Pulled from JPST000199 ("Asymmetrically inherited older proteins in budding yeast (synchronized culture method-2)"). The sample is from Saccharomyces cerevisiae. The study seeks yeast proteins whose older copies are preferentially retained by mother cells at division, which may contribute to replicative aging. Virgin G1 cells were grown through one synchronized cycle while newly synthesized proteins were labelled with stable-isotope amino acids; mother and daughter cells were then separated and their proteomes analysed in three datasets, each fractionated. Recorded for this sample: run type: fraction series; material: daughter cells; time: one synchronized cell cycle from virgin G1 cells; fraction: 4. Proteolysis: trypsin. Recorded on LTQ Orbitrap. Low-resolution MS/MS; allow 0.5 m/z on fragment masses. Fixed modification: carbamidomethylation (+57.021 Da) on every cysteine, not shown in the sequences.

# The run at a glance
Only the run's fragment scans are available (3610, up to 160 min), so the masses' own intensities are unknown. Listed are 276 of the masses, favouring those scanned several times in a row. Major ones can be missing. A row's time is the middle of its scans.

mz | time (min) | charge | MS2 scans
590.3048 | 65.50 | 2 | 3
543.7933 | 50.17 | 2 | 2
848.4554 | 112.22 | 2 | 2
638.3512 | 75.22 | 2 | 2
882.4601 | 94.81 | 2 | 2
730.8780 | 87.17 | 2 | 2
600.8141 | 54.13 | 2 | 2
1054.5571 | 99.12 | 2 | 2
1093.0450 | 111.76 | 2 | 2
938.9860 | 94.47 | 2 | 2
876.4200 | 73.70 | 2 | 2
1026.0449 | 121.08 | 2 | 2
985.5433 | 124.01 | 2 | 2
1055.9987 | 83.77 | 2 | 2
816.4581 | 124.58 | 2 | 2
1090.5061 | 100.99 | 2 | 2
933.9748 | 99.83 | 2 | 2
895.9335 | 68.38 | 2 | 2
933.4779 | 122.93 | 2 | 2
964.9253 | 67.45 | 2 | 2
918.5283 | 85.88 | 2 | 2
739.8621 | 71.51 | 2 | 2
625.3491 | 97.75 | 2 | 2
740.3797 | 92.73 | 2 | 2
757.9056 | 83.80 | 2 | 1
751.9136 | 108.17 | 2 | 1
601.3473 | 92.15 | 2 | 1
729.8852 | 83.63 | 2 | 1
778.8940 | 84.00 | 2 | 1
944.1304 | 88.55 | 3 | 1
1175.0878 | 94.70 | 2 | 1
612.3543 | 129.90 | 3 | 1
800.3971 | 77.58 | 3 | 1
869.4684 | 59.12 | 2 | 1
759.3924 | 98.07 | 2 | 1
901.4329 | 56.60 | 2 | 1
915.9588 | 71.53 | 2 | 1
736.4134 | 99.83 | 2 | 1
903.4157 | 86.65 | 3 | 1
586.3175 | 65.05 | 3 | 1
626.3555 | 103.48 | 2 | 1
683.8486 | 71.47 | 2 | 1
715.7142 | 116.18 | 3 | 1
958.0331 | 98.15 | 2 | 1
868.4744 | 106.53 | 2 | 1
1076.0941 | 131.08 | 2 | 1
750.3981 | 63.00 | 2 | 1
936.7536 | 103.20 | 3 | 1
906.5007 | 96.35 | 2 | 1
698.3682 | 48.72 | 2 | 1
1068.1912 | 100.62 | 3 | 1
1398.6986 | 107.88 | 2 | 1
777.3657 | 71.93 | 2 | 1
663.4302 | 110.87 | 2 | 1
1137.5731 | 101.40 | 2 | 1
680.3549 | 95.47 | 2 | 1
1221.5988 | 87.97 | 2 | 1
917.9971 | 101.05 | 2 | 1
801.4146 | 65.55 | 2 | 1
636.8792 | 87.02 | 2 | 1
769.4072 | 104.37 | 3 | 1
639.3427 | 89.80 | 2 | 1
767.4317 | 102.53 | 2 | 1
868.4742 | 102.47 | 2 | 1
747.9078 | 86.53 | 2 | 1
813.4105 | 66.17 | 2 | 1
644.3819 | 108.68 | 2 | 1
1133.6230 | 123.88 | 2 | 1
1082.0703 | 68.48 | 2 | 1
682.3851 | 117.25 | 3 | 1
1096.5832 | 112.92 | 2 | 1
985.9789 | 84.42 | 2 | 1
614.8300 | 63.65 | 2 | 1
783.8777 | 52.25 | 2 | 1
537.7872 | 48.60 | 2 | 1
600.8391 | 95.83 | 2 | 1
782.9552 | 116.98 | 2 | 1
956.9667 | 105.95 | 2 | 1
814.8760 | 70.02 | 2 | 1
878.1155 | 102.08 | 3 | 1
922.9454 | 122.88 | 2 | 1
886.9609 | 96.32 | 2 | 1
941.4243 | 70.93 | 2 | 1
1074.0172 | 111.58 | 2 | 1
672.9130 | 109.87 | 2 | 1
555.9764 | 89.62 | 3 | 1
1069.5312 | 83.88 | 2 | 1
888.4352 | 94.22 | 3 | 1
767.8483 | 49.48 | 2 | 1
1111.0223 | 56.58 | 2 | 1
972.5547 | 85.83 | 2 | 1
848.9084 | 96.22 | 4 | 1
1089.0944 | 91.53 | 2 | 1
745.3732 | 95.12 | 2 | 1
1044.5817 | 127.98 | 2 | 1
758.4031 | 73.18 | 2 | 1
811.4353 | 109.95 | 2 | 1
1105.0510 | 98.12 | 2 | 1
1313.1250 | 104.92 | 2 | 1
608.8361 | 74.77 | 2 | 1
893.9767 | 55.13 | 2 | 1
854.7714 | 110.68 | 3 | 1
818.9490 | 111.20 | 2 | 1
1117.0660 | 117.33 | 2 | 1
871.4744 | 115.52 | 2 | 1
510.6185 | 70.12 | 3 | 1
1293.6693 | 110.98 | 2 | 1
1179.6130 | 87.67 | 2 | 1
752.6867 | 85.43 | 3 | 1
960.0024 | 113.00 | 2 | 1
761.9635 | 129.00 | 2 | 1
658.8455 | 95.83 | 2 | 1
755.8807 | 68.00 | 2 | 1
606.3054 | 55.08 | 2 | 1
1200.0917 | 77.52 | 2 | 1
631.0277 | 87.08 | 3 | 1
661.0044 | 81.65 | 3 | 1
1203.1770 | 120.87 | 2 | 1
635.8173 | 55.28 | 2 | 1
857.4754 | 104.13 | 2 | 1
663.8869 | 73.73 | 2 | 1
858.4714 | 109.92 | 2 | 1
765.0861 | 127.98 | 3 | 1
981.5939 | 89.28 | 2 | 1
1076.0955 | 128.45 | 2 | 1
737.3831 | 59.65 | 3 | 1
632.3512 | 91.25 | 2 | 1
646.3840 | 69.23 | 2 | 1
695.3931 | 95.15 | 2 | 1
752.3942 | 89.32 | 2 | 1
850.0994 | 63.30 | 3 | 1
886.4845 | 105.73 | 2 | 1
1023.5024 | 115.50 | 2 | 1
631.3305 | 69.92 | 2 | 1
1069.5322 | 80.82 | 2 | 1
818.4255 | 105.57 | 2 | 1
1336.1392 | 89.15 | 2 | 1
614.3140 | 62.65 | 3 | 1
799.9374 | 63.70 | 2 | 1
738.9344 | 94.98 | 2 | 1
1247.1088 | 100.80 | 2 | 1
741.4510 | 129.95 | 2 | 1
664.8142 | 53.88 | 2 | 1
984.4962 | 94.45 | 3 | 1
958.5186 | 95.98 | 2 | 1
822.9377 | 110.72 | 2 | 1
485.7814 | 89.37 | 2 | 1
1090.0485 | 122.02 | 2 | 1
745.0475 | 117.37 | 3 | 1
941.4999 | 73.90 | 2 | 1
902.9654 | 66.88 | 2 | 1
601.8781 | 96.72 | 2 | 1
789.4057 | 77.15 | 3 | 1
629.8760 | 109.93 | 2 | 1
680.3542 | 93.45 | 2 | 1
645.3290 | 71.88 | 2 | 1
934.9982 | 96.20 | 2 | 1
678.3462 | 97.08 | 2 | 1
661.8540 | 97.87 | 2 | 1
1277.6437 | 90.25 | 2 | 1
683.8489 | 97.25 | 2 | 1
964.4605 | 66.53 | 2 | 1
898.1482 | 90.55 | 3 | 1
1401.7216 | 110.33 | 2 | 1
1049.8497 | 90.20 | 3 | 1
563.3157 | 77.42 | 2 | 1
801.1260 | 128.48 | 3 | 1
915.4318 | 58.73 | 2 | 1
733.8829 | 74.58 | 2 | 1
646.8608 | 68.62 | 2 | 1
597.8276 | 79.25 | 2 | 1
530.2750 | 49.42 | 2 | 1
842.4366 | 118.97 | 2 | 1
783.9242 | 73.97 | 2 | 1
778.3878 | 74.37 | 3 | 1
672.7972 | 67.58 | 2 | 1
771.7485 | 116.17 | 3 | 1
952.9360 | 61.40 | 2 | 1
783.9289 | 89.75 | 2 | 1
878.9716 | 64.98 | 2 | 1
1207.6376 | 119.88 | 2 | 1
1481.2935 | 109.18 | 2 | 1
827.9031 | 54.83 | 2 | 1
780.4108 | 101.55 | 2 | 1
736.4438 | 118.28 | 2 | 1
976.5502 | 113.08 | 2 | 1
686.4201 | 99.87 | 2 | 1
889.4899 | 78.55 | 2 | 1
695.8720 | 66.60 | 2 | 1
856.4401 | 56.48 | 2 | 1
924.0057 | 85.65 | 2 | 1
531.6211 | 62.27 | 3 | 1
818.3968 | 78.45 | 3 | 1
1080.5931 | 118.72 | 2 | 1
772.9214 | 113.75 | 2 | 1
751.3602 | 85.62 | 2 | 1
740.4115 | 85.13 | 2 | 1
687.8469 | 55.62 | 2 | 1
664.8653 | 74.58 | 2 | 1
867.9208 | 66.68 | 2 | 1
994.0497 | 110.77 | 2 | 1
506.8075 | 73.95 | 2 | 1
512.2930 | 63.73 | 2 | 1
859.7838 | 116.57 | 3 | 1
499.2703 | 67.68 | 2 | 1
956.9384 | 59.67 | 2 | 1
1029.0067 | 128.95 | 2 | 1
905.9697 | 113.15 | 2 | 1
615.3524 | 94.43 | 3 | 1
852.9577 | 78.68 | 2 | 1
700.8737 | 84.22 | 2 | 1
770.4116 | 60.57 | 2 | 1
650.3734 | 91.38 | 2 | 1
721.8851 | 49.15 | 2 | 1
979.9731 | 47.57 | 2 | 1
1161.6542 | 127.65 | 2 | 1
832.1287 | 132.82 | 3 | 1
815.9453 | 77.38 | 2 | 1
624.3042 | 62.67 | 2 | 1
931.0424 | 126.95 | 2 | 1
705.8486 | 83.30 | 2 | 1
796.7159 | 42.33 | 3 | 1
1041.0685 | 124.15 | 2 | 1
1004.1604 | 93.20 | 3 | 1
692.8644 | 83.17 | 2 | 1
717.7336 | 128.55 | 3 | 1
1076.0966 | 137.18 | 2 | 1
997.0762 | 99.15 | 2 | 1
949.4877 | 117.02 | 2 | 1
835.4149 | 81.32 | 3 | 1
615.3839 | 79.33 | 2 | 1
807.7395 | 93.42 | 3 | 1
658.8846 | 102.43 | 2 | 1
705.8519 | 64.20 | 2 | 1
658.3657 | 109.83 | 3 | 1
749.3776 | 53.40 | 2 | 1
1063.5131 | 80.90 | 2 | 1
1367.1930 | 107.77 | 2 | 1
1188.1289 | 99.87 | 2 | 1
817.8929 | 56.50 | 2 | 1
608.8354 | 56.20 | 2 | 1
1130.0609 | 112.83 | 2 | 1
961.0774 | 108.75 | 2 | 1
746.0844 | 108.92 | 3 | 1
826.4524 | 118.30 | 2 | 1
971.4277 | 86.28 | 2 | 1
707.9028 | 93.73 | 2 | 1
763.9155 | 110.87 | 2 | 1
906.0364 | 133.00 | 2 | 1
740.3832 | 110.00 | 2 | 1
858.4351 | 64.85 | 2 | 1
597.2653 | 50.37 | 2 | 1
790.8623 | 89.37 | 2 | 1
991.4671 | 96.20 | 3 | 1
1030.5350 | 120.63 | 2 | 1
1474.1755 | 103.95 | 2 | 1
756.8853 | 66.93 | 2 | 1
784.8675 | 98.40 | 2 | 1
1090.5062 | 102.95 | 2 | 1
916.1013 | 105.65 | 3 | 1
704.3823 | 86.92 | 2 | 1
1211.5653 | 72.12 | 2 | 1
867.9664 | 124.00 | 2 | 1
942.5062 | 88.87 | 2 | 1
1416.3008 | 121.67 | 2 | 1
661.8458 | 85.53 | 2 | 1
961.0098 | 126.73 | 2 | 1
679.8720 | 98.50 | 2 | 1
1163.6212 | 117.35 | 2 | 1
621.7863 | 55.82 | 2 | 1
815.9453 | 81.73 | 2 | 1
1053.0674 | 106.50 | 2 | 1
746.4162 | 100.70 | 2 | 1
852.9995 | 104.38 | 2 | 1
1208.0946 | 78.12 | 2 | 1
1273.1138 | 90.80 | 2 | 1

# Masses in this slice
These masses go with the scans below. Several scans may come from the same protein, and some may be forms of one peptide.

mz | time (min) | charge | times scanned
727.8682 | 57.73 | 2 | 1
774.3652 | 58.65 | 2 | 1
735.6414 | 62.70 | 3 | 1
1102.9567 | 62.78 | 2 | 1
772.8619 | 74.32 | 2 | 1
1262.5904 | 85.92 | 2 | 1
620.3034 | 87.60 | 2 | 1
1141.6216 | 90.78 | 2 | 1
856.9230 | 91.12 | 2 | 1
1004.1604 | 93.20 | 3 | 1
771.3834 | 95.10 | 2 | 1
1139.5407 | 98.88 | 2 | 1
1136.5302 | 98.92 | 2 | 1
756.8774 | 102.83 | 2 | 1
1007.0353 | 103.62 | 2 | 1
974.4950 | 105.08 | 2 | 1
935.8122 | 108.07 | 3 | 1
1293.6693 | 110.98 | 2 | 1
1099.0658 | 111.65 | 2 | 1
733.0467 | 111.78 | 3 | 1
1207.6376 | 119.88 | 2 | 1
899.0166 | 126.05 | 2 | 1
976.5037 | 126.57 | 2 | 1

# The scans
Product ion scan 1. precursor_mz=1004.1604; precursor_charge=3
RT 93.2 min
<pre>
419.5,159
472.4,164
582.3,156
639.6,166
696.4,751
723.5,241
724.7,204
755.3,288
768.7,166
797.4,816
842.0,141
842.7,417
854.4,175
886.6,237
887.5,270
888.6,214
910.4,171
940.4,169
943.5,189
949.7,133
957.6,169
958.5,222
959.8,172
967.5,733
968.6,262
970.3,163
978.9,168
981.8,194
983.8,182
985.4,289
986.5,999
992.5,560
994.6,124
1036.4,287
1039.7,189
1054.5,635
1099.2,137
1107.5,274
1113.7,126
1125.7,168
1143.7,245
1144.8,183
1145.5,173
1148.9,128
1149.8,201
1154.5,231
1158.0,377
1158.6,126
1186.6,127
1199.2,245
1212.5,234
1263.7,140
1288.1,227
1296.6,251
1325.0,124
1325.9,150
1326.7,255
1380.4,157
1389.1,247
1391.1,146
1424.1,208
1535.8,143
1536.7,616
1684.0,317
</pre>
Assignment: LVSEGKPGILESDDLMNSASGLTGGYGQSK (0.99)
Interpreted peaks: 797.4 y8; 696.4 y7; 967.5 y10; 1054.5 y11; 842.7 y25³⁺ or b16²⁺; 1158.0 b23²⁺; 1107.5 b22²⁺ or y12-H2O; 968.6 y10+i; 1326.7 y14; 1296.6 b26²⁺; 1389.1 b28²⁺; 1199.2 y24²⁺; 1212.5 y13; 943.5 b18²⁺; 910.4 y9; 1125.7 y12; 978.9 b19²⁺; 1380.4 b28-H2O²⁺; 582.3 y5; 1535.8 b15-H2O; 1186.6 b24²⁺; 1325.0 b27²⁺; 994.6 b10

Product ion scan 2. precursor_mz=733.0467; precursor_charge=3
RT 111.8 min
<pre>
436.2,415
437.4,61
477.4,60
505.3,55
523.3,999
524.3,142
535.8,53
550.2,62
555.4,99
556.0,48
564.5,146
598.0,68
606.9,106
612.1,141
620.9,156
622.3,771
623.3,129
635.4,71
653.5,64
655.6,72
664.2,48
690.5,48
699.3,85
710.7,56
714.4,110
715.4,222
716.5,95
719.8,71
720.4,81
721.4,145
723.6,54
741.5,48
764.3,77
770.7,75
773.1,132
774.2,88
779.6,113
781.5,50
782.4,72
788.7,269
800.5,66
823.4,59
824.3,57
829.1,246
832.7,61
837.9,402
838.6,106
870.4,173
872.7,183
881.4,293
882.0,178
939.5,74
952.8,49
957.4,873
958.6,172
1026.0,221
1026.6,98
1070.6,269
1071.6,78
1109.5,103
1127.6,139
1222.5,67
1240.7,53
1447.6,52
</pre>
Assignment: EK[Label:13C(6)]FELFGGNVISELVSCEK[Label:13C(6)] (0.90)
Interpreted peaks: 523.3 b4-NH3; 957.4 y8; 436.2 y7²⁺; 1070.6 y9; 870.4 y7; 620.9 b11²⁺; 564.5 b10²⁺; 524.3 b4-NH3+i; 612.1 b11-H2O²⁺; 1127.6 b10; 773.1 y14²⁺; 1109.5 b10-H2O; 555.4 b10-H2O²⁺; 699.3 y13²⁺; 1071.6 y9+i; 939.5 y8-H2O; 782.4 b6-H2O; 635.4 b5-H2O; 800.5 b6; 653.5 b5; 1240.7 b11; 535.8 y9²⁺; 741.5 y6

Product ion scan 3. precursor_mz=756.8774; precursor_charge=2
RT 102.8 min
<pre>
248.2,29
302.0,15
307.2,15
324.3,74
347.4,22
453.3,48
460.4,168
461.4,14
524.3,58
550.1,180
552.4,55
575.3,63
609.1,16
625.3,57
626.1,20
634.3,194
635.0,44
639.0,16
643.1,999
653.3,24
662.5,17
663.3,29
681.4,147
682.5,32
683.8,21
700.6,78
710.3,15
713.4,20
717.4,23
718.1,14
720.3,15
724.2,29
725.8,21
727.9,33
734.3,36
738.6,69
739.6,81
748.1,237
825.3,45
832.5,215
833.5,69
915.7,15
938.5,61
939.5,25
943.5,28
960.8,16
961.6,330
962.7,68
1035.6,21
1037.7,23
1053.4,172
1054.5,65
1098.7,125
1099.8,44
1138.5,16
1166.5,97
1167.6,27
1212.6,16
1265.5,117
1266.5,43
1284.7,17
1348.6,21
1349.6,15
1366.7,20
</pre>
Assignment: LDWHEAWDIVTK (0.99)
Interpreted peaks: 643.1 y10²⁺; 961.6 y8; 748.1 p-H2O²⁺; 832.5 y7; 550.1 y9²⁺; 1053.4 b8; 460.4 y4; 681.4 b5; 1098.7 y9; 1265.5 b10; 1166.5 b9; 700.6 y11²⁺; 833.5 y7+i; 962.7 y8+i; 1054.5 b8+i; 575.3 y5; 938.5 b7; 524.3 a4; 552.4 b4; 1099.8 y9+i; 734.3 b6-H2O; 682.5 b5+i; 663.3 b5-H2O; 248.2 y2; 943.5 y8-H2O; 1167.6 b9+i; 939.5 b7+i; 653.3 a5; 347.4 y3; 1348.6 b11-H2O; 1035.6 b8-H2O; 1366.7 b11; 1349.6 b11-H2O+i; 461.4 y4+i

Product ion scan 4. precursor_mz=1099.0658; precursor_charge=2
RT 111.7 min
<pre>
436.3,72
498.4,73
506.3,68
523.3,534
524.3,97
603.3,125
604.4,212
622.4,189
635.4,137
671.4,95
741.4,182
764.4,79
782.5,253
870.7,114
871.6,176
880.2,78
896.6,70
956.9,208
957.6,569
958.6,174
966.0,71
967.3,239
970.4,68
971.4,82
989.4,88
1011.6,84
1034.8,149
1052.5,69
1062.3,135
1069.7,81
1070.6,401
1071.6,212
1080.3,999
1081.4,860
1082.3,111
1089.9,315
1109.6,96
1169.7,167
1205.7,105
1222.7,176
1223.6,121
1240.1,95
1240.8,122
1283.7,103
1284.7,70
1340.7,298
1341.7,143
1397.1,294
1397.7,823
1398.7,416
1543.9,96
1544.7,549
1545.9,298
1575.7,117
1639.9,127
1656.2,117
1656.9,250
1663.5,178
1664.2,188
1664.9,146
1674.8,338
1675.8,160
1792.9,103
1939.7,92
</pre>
Same neutral mass as scan 2, in a different charge state and at about the same time. Shared peaks include that scan's b11, y6, y8 and y9.
Assignment: EK[Label:13C(6)]FELFGGNVISELVSCEK[Label:13C(6)] (0.99)
Interpreted peaks: 1397.7 y13; 957.6 y8; 1544.7 y14; 523.3 b4-NH3; 1398.7 y13+i; 1070.6 y9; 1089.9 p-H2O²⁺; 1340.7 y12; 782.5 b6-H2O; 1071.6 y9+i; 741.4 y6; 1222.7 b11-H2O; 958.6 y8+i; 1169.7 y10; 1034.8 y18²⁺; 1341.7 y12+i; 635.4 b5-H2O; 1639.9 y15-H2O; 1240.8 b11; 1283.7 y11; 524.3 b4-NH3+i; 1109.6 b10-H2O; 1011.6 b9-NH3; 1284.7 y11+i; 896.6 b8-H2O; 1052.5 y9-H2O

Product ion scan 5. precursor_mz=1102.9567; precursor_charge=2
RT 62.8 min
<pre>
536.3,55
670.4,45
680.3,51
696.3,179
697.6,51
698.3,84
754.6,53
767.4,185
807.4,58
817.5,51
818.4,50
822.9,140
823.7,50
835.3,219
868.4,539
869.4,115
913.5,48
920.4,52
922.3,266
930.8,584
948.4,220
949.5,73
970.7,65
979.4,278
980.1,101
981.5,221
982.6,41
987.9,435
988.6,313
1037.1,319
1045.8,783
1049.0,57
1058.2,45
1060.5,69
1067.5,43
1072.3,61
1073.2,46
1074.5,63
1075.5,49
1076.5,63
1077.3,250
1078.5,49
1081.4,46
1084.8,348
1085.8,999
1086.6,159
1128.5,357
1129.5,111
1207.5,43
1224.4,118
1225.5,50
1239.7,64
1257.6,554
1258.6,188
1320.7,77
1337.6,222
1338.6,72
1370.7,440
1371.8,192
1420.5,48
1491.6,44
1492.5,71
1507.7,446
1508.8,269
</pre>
Assignment: DDDTNHHIEFITACSNCR (0.99)
Interpreted peaks: 1045.8 y17²⁺; 930.8 y15²⁺; 1257.6 y10; 868.4 y7; 1507.7 y12; 1370.7 y11; 987.9 y16²⁺; 1128.5 y9; 1508.8 y12+i; 1077.3 b9; 1337.6 b11; 981.5 y8; 948.4 b8; 835.3 b7; 1371.8 y11+i; 1258.6 y10+i; 767.4 y6; 696.3 y5; 822.9 y13²⁺; 1224.4 b10; 869.4 y7+i; 1129.5 y9+i; 698.3 b6; 1320.7 b11-NH3; 949.5 b8+i; 1338.6 b11+i; 1060.5 b9-NH3; 1239.7 y10-H2O; 807.4 a7; 536.3 y4; 754.6 y12²⁺; 920.4 a8; 817.5 b7-H2O; 680.3 b6-H2O; 1225.5 b10+i; 1078.5 b9+i; 670.4 a6; 1491.6 b13-H2O; 1207.5 b10-NH3; 982.6 y8+i

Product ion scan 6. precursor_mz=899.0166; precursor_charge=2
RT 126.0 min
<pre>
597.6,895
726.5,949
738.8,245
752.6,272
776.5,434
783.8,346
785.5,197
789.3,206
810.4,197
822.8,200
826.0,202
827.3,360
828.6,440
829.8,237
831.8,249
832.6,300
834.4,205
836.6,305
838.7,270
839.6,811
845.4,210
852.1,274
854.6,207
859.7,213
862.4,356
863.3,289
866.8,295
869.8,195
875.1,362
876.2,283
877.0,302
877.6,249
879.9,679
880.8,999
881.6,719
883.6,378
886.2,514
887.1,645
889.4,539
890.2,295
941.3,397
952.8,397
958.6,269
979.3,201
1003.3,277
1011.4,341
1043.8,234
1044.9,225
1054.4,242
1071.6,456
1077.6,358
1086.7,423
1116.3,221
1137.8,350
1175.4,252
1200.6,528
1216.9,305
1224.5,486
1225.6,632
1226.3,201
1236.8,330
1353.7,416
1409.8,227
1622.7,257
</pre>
Assignment: QAFDVVNAILEPVLLR (0.90)
Interpreted peaks: 726.5 y6; 597.6 y5; 839.6 y7; 1200.6 b11; 1071.6 b10; 952.8 y8; 1137.8 y10; 1236.8 y11; 958.6 b9; 845.4 b8

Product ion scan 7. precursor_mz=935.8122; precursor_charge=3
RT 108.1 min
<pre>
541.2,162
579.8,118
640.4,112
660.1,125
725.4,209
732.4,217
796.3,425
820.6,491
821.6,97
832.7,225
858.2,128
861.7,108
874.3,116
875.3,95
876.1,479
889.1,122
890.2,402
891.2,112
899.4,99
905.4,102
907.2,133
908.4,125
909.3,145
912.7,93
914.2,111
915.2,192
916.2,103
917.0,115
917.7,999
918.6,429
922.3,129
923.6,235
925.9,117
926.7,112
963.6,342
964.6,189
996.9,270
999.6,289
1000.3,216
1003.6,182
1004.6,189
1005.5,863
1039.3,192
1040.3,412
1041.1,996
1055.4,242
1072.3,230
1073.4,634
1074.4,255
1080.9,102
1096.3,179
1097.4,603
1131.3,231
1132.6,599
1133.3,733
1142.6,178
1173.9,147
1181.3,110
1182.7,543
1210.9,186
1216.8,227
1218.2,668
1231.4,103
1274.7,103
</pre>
Assignment: GEAIAVAIAQMSTVDLASCDHGVVASVK[Label:13C(6)] (0.90)
Interpreted peaks: 917.7 y9; 1041.1 y20²⁺; 1005.5 y19²⁺; 1133.3 y22²⁺; 1218.2 y24²⁺; 1097.4 y21²⁺; 1182.7 y23²⁺; 876.1 y17²⁺; 918.6 y9+i; 796.3 b9; 1055.4 b11; 832.7 y16²⁺; 725.4 b8; 1142.6 b12; 541.2 b6; 1274.7 y25²⁺; 899.4 y9-H2O

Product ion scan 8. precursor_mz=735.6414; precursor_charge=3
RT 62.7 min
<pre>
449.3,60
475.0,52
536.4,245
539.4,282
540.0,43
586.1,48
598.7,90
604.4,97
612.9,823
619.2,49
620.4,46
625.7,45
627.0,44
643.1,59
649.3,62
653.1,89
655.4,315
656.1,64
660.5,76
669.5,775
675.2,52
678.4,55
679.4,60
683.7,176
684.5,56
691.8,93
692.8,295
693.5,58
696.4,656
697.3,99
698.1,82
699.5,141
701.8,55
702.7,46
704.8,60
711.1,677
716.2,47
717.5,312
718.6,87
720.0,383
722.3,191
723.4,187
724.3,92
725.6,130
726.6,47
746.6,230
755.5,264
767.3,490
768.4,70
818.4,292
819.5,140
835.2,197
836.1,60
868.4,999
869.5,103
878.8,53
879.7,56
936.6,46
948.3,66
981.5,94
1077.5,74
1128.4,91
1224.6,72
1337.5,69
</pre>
Same neutral mass as scan 5, in a different charge state and at about the same time. Shared peaks include scan 5's b10, b11, y4, y5, y6, y7, y8 and y9.
Assignment: DDDTNHHIEFITACSNCR (0.99)
Interpreted peaks: 868.4 y7; 612.9 b10²⁺; 669.5 b11²⁺; 711.1 b12-H2O²⁺; 696.4 y5; 767.3 y6; 720.0 b12²⁺; 818.4 b7-NH3; 539.4 b9²⁺; 755.5 b13²⁺; 536.4 y4; 746.6 b13-H2O²⁺; 835.2 b7; 819.5 b7-NH3+i; 869.5 y7+i; 697.3 y5+i; 981.5 y8; 1128.4 y9; 1077.5 b9; 1224.6 b10; 768.4 y6+i; 1337.5 b11; 948.3 b8; 449.3 y3; 836.1 b7+i; 878.8 b15²⁺

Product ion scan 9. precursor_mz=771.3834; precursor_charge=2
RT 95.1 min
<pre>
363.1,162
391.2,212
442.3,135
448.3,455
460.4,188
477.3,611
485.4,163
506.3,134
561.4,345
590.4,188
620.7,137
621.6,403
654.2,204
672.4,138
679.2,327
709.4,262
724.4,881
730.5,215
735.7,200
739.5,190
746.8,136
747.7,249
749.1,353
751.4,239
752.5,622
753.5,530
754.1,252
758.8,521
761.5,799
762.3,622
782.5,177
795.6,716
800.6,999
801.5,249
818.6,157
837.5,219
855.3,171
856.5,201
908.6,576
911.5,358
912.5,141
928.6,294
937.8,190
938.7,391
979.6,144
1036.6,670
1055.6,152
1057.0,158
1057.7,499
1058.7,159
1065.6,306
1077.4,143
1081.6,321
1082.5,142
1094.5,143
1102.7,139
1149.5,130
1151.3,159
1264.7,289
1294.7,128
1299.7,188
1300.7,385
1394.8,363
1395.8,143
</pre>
Assignment: YNDLGALAYLGSER (0.99)
Interpreted peaks: 724.4 y6; 795.6 y7; 1036.6 y10; 908.6 y8; 448.3 y4; 561.4 y5; 1264.7 y12; 730.5 b7-NH3; 391.2 y3; 818.6 b8; 979.6 y9; 1094.5 b10; 506.3 b4; 1149.5 y11

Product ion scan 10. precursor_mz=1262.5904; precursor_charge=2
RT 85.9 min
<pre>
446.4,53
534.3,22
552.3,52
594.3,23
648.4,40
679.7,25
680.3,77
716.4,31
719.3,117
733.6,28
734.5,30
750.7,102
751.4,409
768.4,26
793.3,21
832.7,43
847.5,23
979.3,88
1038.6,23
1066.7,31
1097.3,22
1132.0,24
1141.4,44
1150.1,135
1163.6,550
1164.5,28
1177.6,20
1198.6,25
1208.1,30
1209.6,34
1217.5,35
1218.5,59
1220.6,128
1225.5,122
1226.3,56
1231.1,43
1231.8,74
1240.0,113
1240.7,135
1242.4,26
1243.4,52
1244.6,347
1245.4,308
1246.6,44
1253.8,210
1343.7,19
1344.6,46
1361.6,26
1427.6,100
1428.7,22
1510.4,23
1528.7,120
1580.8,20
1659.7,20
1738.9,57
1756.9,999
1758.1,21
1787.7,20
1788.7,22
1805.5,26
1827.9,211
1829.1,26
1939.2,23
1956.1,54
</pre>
Assignment: QPQSQQAPMTYTPSFIASDEAAR (0.99)
Interpreted peaks: 1756.9 y16; 1163.6 y11; 751.4 b7-NH3; 1827.9 y17; 1253.8 p-H2O²⁺; 1150.1 y21²⁺; 1528.7 y14; 719.3 y7; 1427.6 y13; 979.3 y9 or b9-NH3; 680.3 b6-NH3; 1738.9 y16-H2O; 1956.1 y18; 446.4 y4; 552.3 b5-NH3; 1344.6 b12-NH3; 1246.6 y12-H2O; 648.4 y6; 1066.7 y10; 1164.5 y11+i; 768.4 b7; 1361.6 b12; 1829.1 y17+i; 1198.6 y22²⁺; 847.5 b8-H2O; 1428.7 y13+i; 1788.7 b16-H2O+i; 1659.7 y15; 1787.7 b16-H2O; 1343.7 b12-H2O

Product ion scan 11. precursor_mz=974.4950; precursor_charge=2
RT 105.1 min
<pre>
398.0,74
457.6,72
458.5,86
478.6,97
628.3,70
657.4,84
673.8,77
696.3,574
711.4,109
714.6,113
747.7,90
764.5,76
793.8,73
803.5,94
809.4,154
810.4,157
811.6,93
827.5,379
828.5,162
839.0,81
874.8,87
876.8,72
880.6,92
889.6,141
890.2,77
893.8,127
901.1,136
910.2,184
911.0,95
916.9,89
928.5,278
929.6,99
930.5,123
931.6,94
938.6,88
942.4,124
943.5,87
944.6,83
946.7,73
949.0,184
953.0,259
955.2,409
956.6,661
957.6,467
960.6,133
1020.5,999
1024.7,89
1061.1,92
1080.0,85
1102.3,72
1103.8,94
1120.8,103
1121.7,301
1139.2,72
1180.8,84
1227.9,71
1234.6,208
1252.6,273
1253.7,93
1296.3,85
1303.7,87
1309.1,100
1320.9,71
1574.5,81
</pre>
Assignment: VAPFADILTPNIPECYK (0.90)
Interpreted peaks: 1020.5 y8; 696.3 y5; 827.5 b8; 1121.7 y9 or b11-H2O; 928.5 b9; 1252.6 b12; 1234.6 y10; 828.5 b8+i; 809.4 y6; 889.6 y15²⁺; 929.6 b9+i; 1253.7 b12+i; 880.6 y15-H2O²⁺

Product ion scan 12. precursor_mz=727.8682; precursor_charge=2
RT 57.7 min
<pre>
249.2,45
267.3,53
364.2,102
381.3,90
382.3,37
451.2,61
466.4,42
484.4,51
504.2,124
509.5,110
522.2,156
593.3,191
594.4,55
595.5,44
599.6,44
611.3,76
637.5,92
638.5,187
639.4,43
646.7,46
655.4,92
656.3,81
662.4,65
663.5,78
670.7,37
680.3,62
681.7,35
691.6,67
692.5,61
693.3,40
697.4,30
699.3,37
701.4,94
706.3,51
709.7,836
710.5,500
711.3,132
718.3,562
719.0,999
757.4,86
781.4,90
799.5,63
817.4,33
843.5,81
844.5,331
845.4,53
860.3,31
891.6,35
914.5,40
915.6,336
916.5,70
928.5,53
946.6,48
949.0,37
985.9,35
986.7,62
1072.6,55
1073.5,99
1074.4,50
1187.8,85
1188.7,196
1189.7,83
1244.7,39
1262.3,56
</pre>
Assignment: unassigned

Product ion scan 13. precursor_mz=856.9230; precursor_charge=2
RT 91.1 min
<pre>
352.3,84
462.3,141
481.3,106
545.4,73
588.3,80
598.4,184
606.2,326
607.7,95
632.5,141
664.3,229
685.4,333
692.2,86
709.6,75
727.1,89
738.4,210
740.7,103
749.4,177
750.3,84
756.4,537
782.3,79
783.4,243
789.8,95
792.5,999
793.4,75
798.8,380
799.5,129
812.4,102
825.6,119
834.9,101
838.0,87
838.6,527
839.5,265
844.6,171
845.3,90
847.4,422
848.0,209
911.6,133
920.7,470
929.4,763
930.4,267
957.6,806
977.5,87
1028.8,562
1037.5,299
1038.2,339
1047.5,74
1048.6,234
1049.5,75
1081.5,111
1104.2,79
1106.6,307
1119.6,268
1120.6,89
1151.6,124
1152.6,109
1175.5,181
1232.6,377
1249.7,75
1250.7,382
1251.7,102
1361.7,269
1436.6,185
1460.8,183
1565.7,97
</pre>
Assignment: DHVEGFAPEVAWVTR (0.98)
Interpreted peaks: 957.6 y8; 1028.8 y9; 756.4 b7; 1232.6 y11; 685.4 b6; 1361.7 y12; 738.4 b7-H2O; 848.0 p-H2O²⁺; 1460.8 y13; 1175.5 y10; 632.5 y5; 799.5 y14²⁺; 1081.5 b10; 481.3 b4; 352.3 b3

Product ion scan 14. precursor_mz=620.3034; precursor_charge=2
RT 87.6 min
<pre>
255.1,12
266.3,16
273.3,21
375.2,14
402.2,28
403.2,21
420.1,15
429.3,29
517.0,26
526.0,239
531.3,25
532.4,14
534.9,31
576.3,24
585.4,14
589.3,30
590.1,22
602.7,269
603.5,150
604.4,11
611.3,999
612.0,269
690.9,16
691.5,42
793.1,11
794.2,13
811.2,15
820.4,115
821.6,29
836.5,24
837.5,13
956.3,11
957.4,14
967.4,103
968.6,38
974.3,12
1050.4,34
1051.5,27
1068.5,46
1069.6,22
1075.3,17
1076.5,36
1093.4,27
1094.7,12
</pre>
Assignment: GNTFEDFYLK[Label:13C(6)] (0.99)
Interpreted peaks: 611.3 p-H2O²⁺; 526.0 y8-H2O²⁺; 820.4 y6; 967.4 y7; 1068.5 y8; 691.5 y5; 968.6 y7+i; 534.9 y8²⁺; 821.6 y6+i; 429.3 y3; 402.2 b4-H2O; 531.3 b5-H2O; 576.3 y4; 273.3 b3; 420.1 b4; 255.1 b3-H2O; 974.3 b8; 956.3 b8-H2O

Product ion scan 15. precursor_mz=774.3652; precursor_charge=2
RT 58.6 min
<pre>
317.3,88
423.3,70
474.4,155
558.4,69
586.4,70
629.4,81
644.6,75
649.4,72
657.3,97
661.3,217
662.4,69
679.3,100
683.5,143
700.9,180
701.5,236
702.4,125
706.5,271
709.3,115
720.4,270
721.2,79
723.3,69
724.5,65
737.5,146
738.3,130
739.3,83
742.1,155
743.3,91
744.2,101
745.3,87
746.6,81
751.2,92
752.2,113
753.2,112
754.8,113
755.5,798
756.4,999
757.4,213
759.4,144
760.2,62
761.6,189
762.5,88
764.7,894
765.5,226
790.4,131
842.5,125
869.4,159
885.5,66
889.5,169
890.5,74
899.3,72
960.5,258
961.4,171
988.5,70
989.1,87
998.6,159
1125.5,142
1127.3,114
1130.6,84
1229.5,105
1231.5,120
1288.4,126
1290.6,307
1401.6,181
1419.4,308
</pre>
Assignment: KEYEEYGPEYIK (0.99)
Interpreted peaks: 1419.4 y11; 1290.6 y10; 706.5 y6; 701.5 b11²⁺ or y11-H2O²⁺; 661.3 b5-H2O; 1401.6 b11; 998.6 y8; 869.4 y7; 1125.5 b9; 1288.4 b10; 842.5 b6; 1127.3 y9; 679.3 b5; 649.4 y5; 899.3 b7; 423.3 y3

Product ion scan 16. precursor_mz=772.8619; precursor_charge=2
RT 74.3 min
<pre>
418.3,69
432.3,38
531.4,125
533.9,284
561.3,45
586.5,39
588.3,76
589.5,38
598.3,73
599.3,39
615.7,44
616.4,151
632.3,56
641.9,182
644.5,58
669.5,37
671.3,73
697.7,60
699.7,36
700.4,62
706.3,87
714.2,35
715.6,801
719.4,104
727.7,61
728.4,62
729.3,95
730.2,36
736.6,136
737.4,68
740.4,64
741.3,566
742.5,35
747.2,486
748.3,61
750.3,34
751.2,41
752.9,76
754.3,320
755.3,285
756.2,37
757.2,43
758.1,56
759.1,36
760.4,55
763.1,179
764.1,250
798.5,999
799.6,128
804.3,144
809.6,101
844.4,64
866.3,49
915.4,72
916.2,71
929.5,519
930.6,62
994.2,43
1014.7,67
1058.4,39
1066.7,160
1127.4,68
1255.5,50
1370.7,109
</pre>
Assignment: DFSEHMGPILQDR (0.99)
Interpreted peaks: 798.5 y7; 715.6 y12²⁺; 741.3 y6; 929.5 y8; 747.2 b6; 533.9 y9²⁺; 764.1 p-H2O²⁺; 641.9 y11²⁺; 1066.7 y9; 616.4 b5; 804.3 b7; 799.6 y7+i; 531.4 y4; 1370.7 b12; 719.4 a6; 729.3 b6-H2O; 588.3 a5; 598.3 b5-H2O; 418.3 y3; 1014.7 b9; 930.6 y8+i; 748.3 b6+i; 644.5 y5; 1255.5 b11; 730.2 b6-H2O+i

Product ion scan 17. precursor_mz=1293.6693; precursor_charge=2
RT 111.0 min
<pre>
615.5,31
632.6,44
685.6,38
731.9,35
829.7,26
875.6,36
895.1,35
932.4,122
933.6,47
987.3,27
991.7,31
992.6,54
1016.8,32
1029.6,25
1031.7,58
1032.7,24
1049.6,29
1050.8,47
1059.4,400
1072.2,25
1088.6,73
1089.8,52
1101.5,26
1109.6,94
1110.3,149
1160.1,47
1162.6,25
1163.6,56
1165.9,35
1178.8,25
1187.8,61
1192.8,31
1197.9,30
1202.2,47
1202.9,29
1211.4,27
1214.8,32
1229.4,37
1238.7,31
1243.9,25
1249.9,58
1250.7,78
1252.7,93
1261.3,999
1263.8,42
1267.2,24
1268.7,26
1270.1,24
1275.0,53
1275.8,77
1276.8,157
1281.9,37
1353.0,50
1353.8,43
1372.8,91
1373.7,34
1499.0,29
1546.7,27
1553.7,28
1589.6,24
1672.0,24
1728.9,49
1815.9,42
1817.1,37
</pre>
Assignment: LAALTPGFSGADIANVCNEAALIAAR (0.90)
Interpreted peaks: 1059.4 y21²⁺; 1109.6 y22²⁺; 1372.8 y13; 1088.6 y10; 1187.8 y11; 1089.8 y10+i; 1728.9 y17; 1815.9 y18; 685.6 y7; 1817.1 y18+i; 1373.7 y13+i; 1214.8 b13; 1499.0 b16; 1101.5 b12; 1672.0 y16

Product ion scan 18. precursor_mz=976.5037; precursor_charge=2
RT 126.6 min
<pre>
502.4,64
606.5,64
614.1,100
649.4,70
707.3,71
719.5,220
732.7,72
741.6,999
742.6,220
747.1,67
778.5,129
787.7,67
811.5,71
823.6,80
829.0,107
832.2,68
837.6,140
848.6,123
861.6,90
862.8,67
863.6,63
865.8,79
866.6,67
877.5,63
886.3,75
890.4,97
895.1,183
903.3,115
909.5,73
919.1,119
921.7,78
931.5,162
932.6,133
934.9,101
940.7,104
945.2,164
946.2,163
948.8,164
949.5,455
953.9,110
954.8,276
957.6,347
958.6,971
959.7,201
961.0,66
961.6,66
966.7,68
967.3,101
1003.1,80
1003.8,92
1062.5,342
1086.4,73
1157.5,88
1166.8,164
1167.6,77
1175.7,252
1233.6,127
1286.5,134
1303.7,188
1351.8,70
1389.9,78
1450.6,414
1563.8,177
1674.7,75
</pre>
Assignment: YPQLFQLLTELENESK (0.99)
Interpreted peaks: 949.5 y8; 1450.6 y12; 1062.5 y9; 1175.7 y10; 719.5 y6; 1303.7 y11; 895.1 y15²⁺; 1563.8 y13; 931.5 y8-H2O; 837.6 y14-H2O²⁺; 1233.6 b10; 848.6 y7; 967.3 p-H2O²⁺; 890.4 b7; 1003.8 b8; 649.4 b5; 606.5 y5; 502.4 b4

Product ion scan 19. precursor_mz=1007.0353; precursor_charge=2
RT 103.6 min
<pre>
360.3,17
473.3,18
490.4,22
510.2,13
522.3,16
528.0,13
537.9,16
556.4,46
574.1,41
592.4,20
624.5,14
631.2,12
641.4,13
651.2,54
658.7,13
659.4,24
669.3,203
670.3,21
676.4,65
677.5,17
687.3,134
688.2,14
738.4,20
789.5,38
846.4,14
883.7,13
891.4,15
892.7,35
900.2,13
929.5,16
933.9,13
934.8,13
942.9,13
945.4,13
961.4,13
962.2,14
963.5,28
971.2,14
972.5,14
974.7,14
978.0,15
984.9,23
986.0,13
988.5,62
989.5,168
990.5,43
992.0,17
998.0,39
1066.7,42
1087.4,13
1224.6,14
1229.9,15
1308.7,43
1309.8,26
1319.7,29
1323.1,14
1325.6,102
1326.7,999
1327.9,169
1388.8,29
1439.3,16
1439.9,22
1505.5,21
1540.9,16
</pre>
Assignment: ITEETIPYGTLIWATGNK[Label:13C(6)] (0.90)
Interpreted peaks: 1326.7 y12; 669.3 b6-H2O; 1327.9 y12+i; 687.3 b6; 556.4 b5-H2O; 1308.7 y12-H2O; 1066.7 y10; 574.1 b5; 998.0 p-H2O²⁺; 659.4 a6; 1439.9 y13; 670.3 b6-H2O+i; 688.2 b6+i

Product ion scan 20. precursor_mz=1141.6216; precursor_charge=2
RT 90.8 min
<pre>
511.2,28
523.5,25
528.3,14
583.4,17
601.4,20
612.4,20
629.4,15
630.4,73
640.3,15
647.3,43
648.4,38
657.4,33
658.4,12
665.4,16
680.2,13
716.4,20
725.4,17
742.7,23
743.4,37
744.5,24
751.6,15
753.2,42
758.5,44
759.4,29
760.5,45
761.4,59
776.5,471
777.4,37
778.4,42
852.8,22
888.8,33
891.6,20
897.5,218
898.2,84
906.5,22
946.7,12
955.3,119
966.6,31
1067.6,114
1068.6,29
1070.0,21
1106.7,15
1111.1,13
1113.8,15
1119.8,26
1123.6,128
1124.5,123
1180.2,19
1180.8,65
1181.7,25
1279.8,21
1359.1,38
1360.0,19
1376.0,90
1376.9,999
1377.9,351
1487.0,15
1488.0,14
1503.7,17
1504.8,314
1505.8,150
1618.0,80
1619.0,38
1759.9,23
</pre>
Assignment: SGNDDGLIK[Label:13C(6)]PVITNTVEASALR[Label:13C(6)] (0.99)
Interpreted peaks: 1376.9 y13; 1377.9 y13+i; 897.5 y17²⁺; 955.3 y18²⁺; 1067.6 y10; 1180.8 y11; 966.6 y9; 1068.6 y10+i; 1181.7 y11+i; 523.5 y5; 1759.9 b17; 852.8 y8; 906.5 b9; 1279.8 y12; 751.6 y7

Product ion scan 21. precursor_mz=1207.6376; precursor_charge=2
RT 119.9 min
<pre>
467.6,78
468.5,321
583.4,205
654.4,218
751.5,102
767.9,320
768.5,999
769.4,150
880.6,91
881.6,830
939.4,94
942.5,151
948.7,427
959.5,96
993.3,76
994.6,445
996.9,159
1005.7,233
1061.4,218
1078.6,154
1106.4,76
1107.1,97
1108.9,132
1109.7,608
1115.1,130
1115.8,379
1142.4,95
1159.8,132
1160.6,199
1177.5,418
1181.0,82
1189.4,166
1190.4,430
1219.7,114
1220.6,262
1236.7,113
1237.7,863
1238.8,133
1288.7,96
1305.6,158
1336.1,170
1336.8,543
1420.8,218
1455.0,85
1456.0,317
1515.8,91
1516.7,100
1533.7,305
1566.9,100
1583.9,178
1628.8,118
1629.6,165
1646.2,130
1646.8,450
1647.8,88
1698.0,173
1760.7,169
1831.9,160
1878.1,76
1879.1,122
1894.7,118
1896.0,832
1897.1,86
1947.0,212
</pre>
Assignment: DAVLAIANVDVRNFEQVENAVK (0.60)
Interpreted peaks: 768.5 b8; 1237.7 b12; 1646.8 y14; 1177.5 y10; 1220.6 b12-NH3; 654.4 b7; 583.4 b6; 1160.6 y10-NH3; 1831.9 y16; 1238.8 b12+i; 1628.8 y14-H2O; 1219.7 b12-H2O; 751.5 b8-NH3; 1647.8 y14+i

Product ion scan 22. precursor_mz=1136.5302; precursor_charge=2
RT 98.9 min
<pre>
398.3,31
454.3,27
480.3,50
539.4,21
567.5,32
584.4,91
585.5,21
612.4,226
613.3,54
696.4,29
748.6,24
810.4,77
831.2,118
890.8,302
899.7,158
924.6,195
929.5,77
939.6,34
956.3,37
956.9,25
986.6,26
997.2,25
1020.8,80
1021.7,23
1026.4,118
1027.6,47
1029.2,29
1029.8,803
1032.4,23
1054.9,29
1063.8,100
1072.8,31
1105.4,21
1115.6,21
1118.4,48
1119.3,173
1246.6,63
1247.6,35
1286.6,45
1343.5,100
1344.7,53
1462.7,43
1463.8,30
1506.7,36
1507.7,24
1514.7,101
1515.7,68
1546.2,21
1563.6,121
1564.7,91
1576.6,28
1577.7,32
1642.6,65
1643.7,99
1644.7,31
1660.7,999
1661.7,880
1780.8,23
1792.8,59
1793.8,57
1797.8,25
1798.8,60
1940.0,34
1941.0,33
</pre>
Assignment: VDFIHPGYGFLSENSEFADK (0.99)
Interpreted peaks: 1660.7 y15; 1661.7 y15+i; 1029.8 y18²⁺; 612.4 b5; 899.7 y16²⁺; 1563.6 y14; 831.2 y15²⁺; 1026.4 y9; 1063.8 b19²⁺; 1343.5 y12; 1643.7 y15-NH3; 584.4 a5; 1564.7 y14+i; 810.4 y7; 929.5 b8; 1642.6 y15-H2O; 1246.6 b11; 1792.8 b16; 1793.8 b16+i; 613.3 b5+i; 1344.7 y12+i; 480.3 y4; 1027.6 y9+i; 1286.6 y11; 1462.7 b13; 1506.7 y13; 1247.6 b11+i; 1940.0 b17; 1941.0 b17+i; 1577.7 b14+i; 1644.7 y15-NH3+i; 1463.8 b13+i; 696.4 y6; 1576.6 b14; 986.6 b9; 1797.8 y16; 1507.7 y13+i; 1780.8 y16-NH3; 1105.4 a10; 1115.6 b10-H2O

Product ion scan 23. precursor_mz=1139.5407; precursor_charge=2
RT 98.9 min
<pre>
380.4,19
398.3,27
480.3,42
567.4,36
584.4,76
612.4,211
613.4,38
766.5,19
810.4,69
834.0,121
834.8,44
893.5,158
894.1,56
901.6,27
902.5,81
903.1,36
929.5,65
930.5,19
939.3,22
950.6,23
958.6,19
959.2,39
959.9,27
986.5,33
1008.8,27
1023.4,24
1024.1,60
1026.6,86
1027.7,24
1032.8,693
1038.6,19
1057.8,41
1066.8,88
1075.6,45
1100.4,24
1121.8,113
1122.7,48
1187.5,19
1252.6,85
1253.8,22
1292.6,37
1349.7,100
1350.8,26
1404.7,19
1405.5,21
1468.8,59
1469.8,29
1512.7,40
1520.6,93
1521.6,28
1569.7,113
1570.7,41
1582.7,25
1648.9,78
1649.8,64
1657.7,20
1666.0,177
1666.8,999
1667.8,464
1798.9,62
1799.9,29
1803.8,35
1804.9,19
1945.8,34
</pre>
Compared with scan 22, this peptide measures about 6.02 Da heavier. The peaks in common include that scan's b5, b8 and b9. Shifted by that mass: scan 22's y11 to 1292.6, y12 to 1349.7, y13 to 1512.7, y14 to 1569.7, y15 to 1666.8.
Assignment: VDFIHPGYGFLSENSEFADK[Label:13C(6)] (0.90)
Interpreted peaks: 1666.8 y15; 1032.8 y18²⁺; 1667.8 y15+i; 612.4 b5; 893.5 y16-H2O²⁺; 834.0 y15²⁺; 1569.7 y14; 1349.7 y12; 902.5 y16²⁺; 1648.9 y15-H2O; 584.4 a5; 929.5 b8; 1570.7 y14+i; 1512.7 y13; 959.2 y17²⁺; 613.4 b5+i; 1292.6 y11; 567.4 b10²⁺; 1803.8 y16; 986.5 b9; 901.6 a8; 1350.8 y12+i; 958.6 a9; 1804.9 y16+i; 930.5 b8+i; 766.5 b7

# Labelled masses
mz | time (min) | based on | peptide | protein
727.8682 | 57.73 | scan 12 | unassigned | -
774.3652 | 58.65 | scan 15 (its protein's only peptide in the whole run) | KEYEEYGPEYIK | ARP5 (rests on one peptide)
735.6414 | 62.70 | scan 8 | DDDTNHHIEFITACSNCR | UBA1
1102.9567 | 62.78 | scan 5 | DDDTNHHIEFITACSNCR | UBA1
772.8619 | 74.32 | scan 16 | DFSEHMGPILQDR | CAT2
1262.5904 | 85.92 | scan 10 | QPQSQQAPMTYTPSFIASDEAAR | SEC9
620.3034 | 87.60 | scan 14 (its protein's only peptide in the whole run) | GNTFEDFYLK[Label:13C(6)] | DHH1 (rests on one peptide)
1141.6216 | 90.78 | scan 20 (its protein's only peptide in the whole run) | SGNDDGLIK[Label:13C(6)]PVITNTVEASALR[Label:13C(6)] | ROK1 (rests on one peptide)
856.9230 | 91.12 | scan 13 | DHVEGFAPEVAWVTR | YHR020W
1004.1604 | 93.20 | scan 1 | LVSEGKPGILESDDLMNSASGLTGGYGQSK | LYS2
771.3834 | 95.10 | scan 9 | YNDLGALAYLGSER | NDI1
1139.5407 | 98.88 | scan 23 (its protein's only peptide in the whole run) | VDFIHPGYGFLSENSEFADK[Label:13C(6)] | PYC2 (or a close relative) (rests on one peptide)
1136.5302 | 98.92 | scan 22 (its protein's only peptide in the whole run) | VDFIHPGYGFLSENSEFADK | PYC2 (or a close relative) (rests on one peptide)
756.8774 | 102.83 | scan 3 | LDWHEAWDIVTK | GPH1
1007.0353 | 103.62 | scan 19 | ITEETIPYGTLIWATGNK[Label:13C(6)] | NDI1
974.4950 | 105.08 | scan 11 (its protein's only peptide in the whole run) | VAPFADILTPNIPECYK | THI20 (rests on one peptide)
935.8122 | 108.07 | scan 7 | GEAIAVAIAQMSTVDLASCDHGVVASVK[Label:13C(6)] | CBF5
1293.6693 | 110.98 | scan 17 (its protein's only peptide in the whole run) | LAALTPGFSGADIANVCNEAALIAAR | YTA12 (rests on one peptide)
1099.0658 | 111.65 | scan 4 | EK[Label:13C(6)]FELFGGNVISELVSCEK[Label:13C(6)] | AHA1
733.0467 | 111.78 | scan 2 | EK[Label:13C(6)]FELFGGNVISELVSCEK[Label:13C(6)] | AHA1
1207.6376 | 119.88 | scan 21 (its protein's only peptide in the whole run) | DAVLAIANVDVRNFEQVENAVK (uncertain) | SPS19, if the peptide is right (rests on one peptide)
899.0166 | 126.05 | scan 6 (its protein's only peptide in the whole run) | QAFDVVNAILEPVLLR | RAD5 (rests on one peptide)
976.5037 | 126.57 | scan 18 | YPQLFQLLTELENESK | YGR111W

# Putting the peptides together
- Scans 9 and 19: 2 peptides of Rotenone-insensitive NADH-ubiquinone oxidoreductase, mitochondrial (NDI1, P32340). These scans cover residues 325-342 and 441-454 of its 513 residues.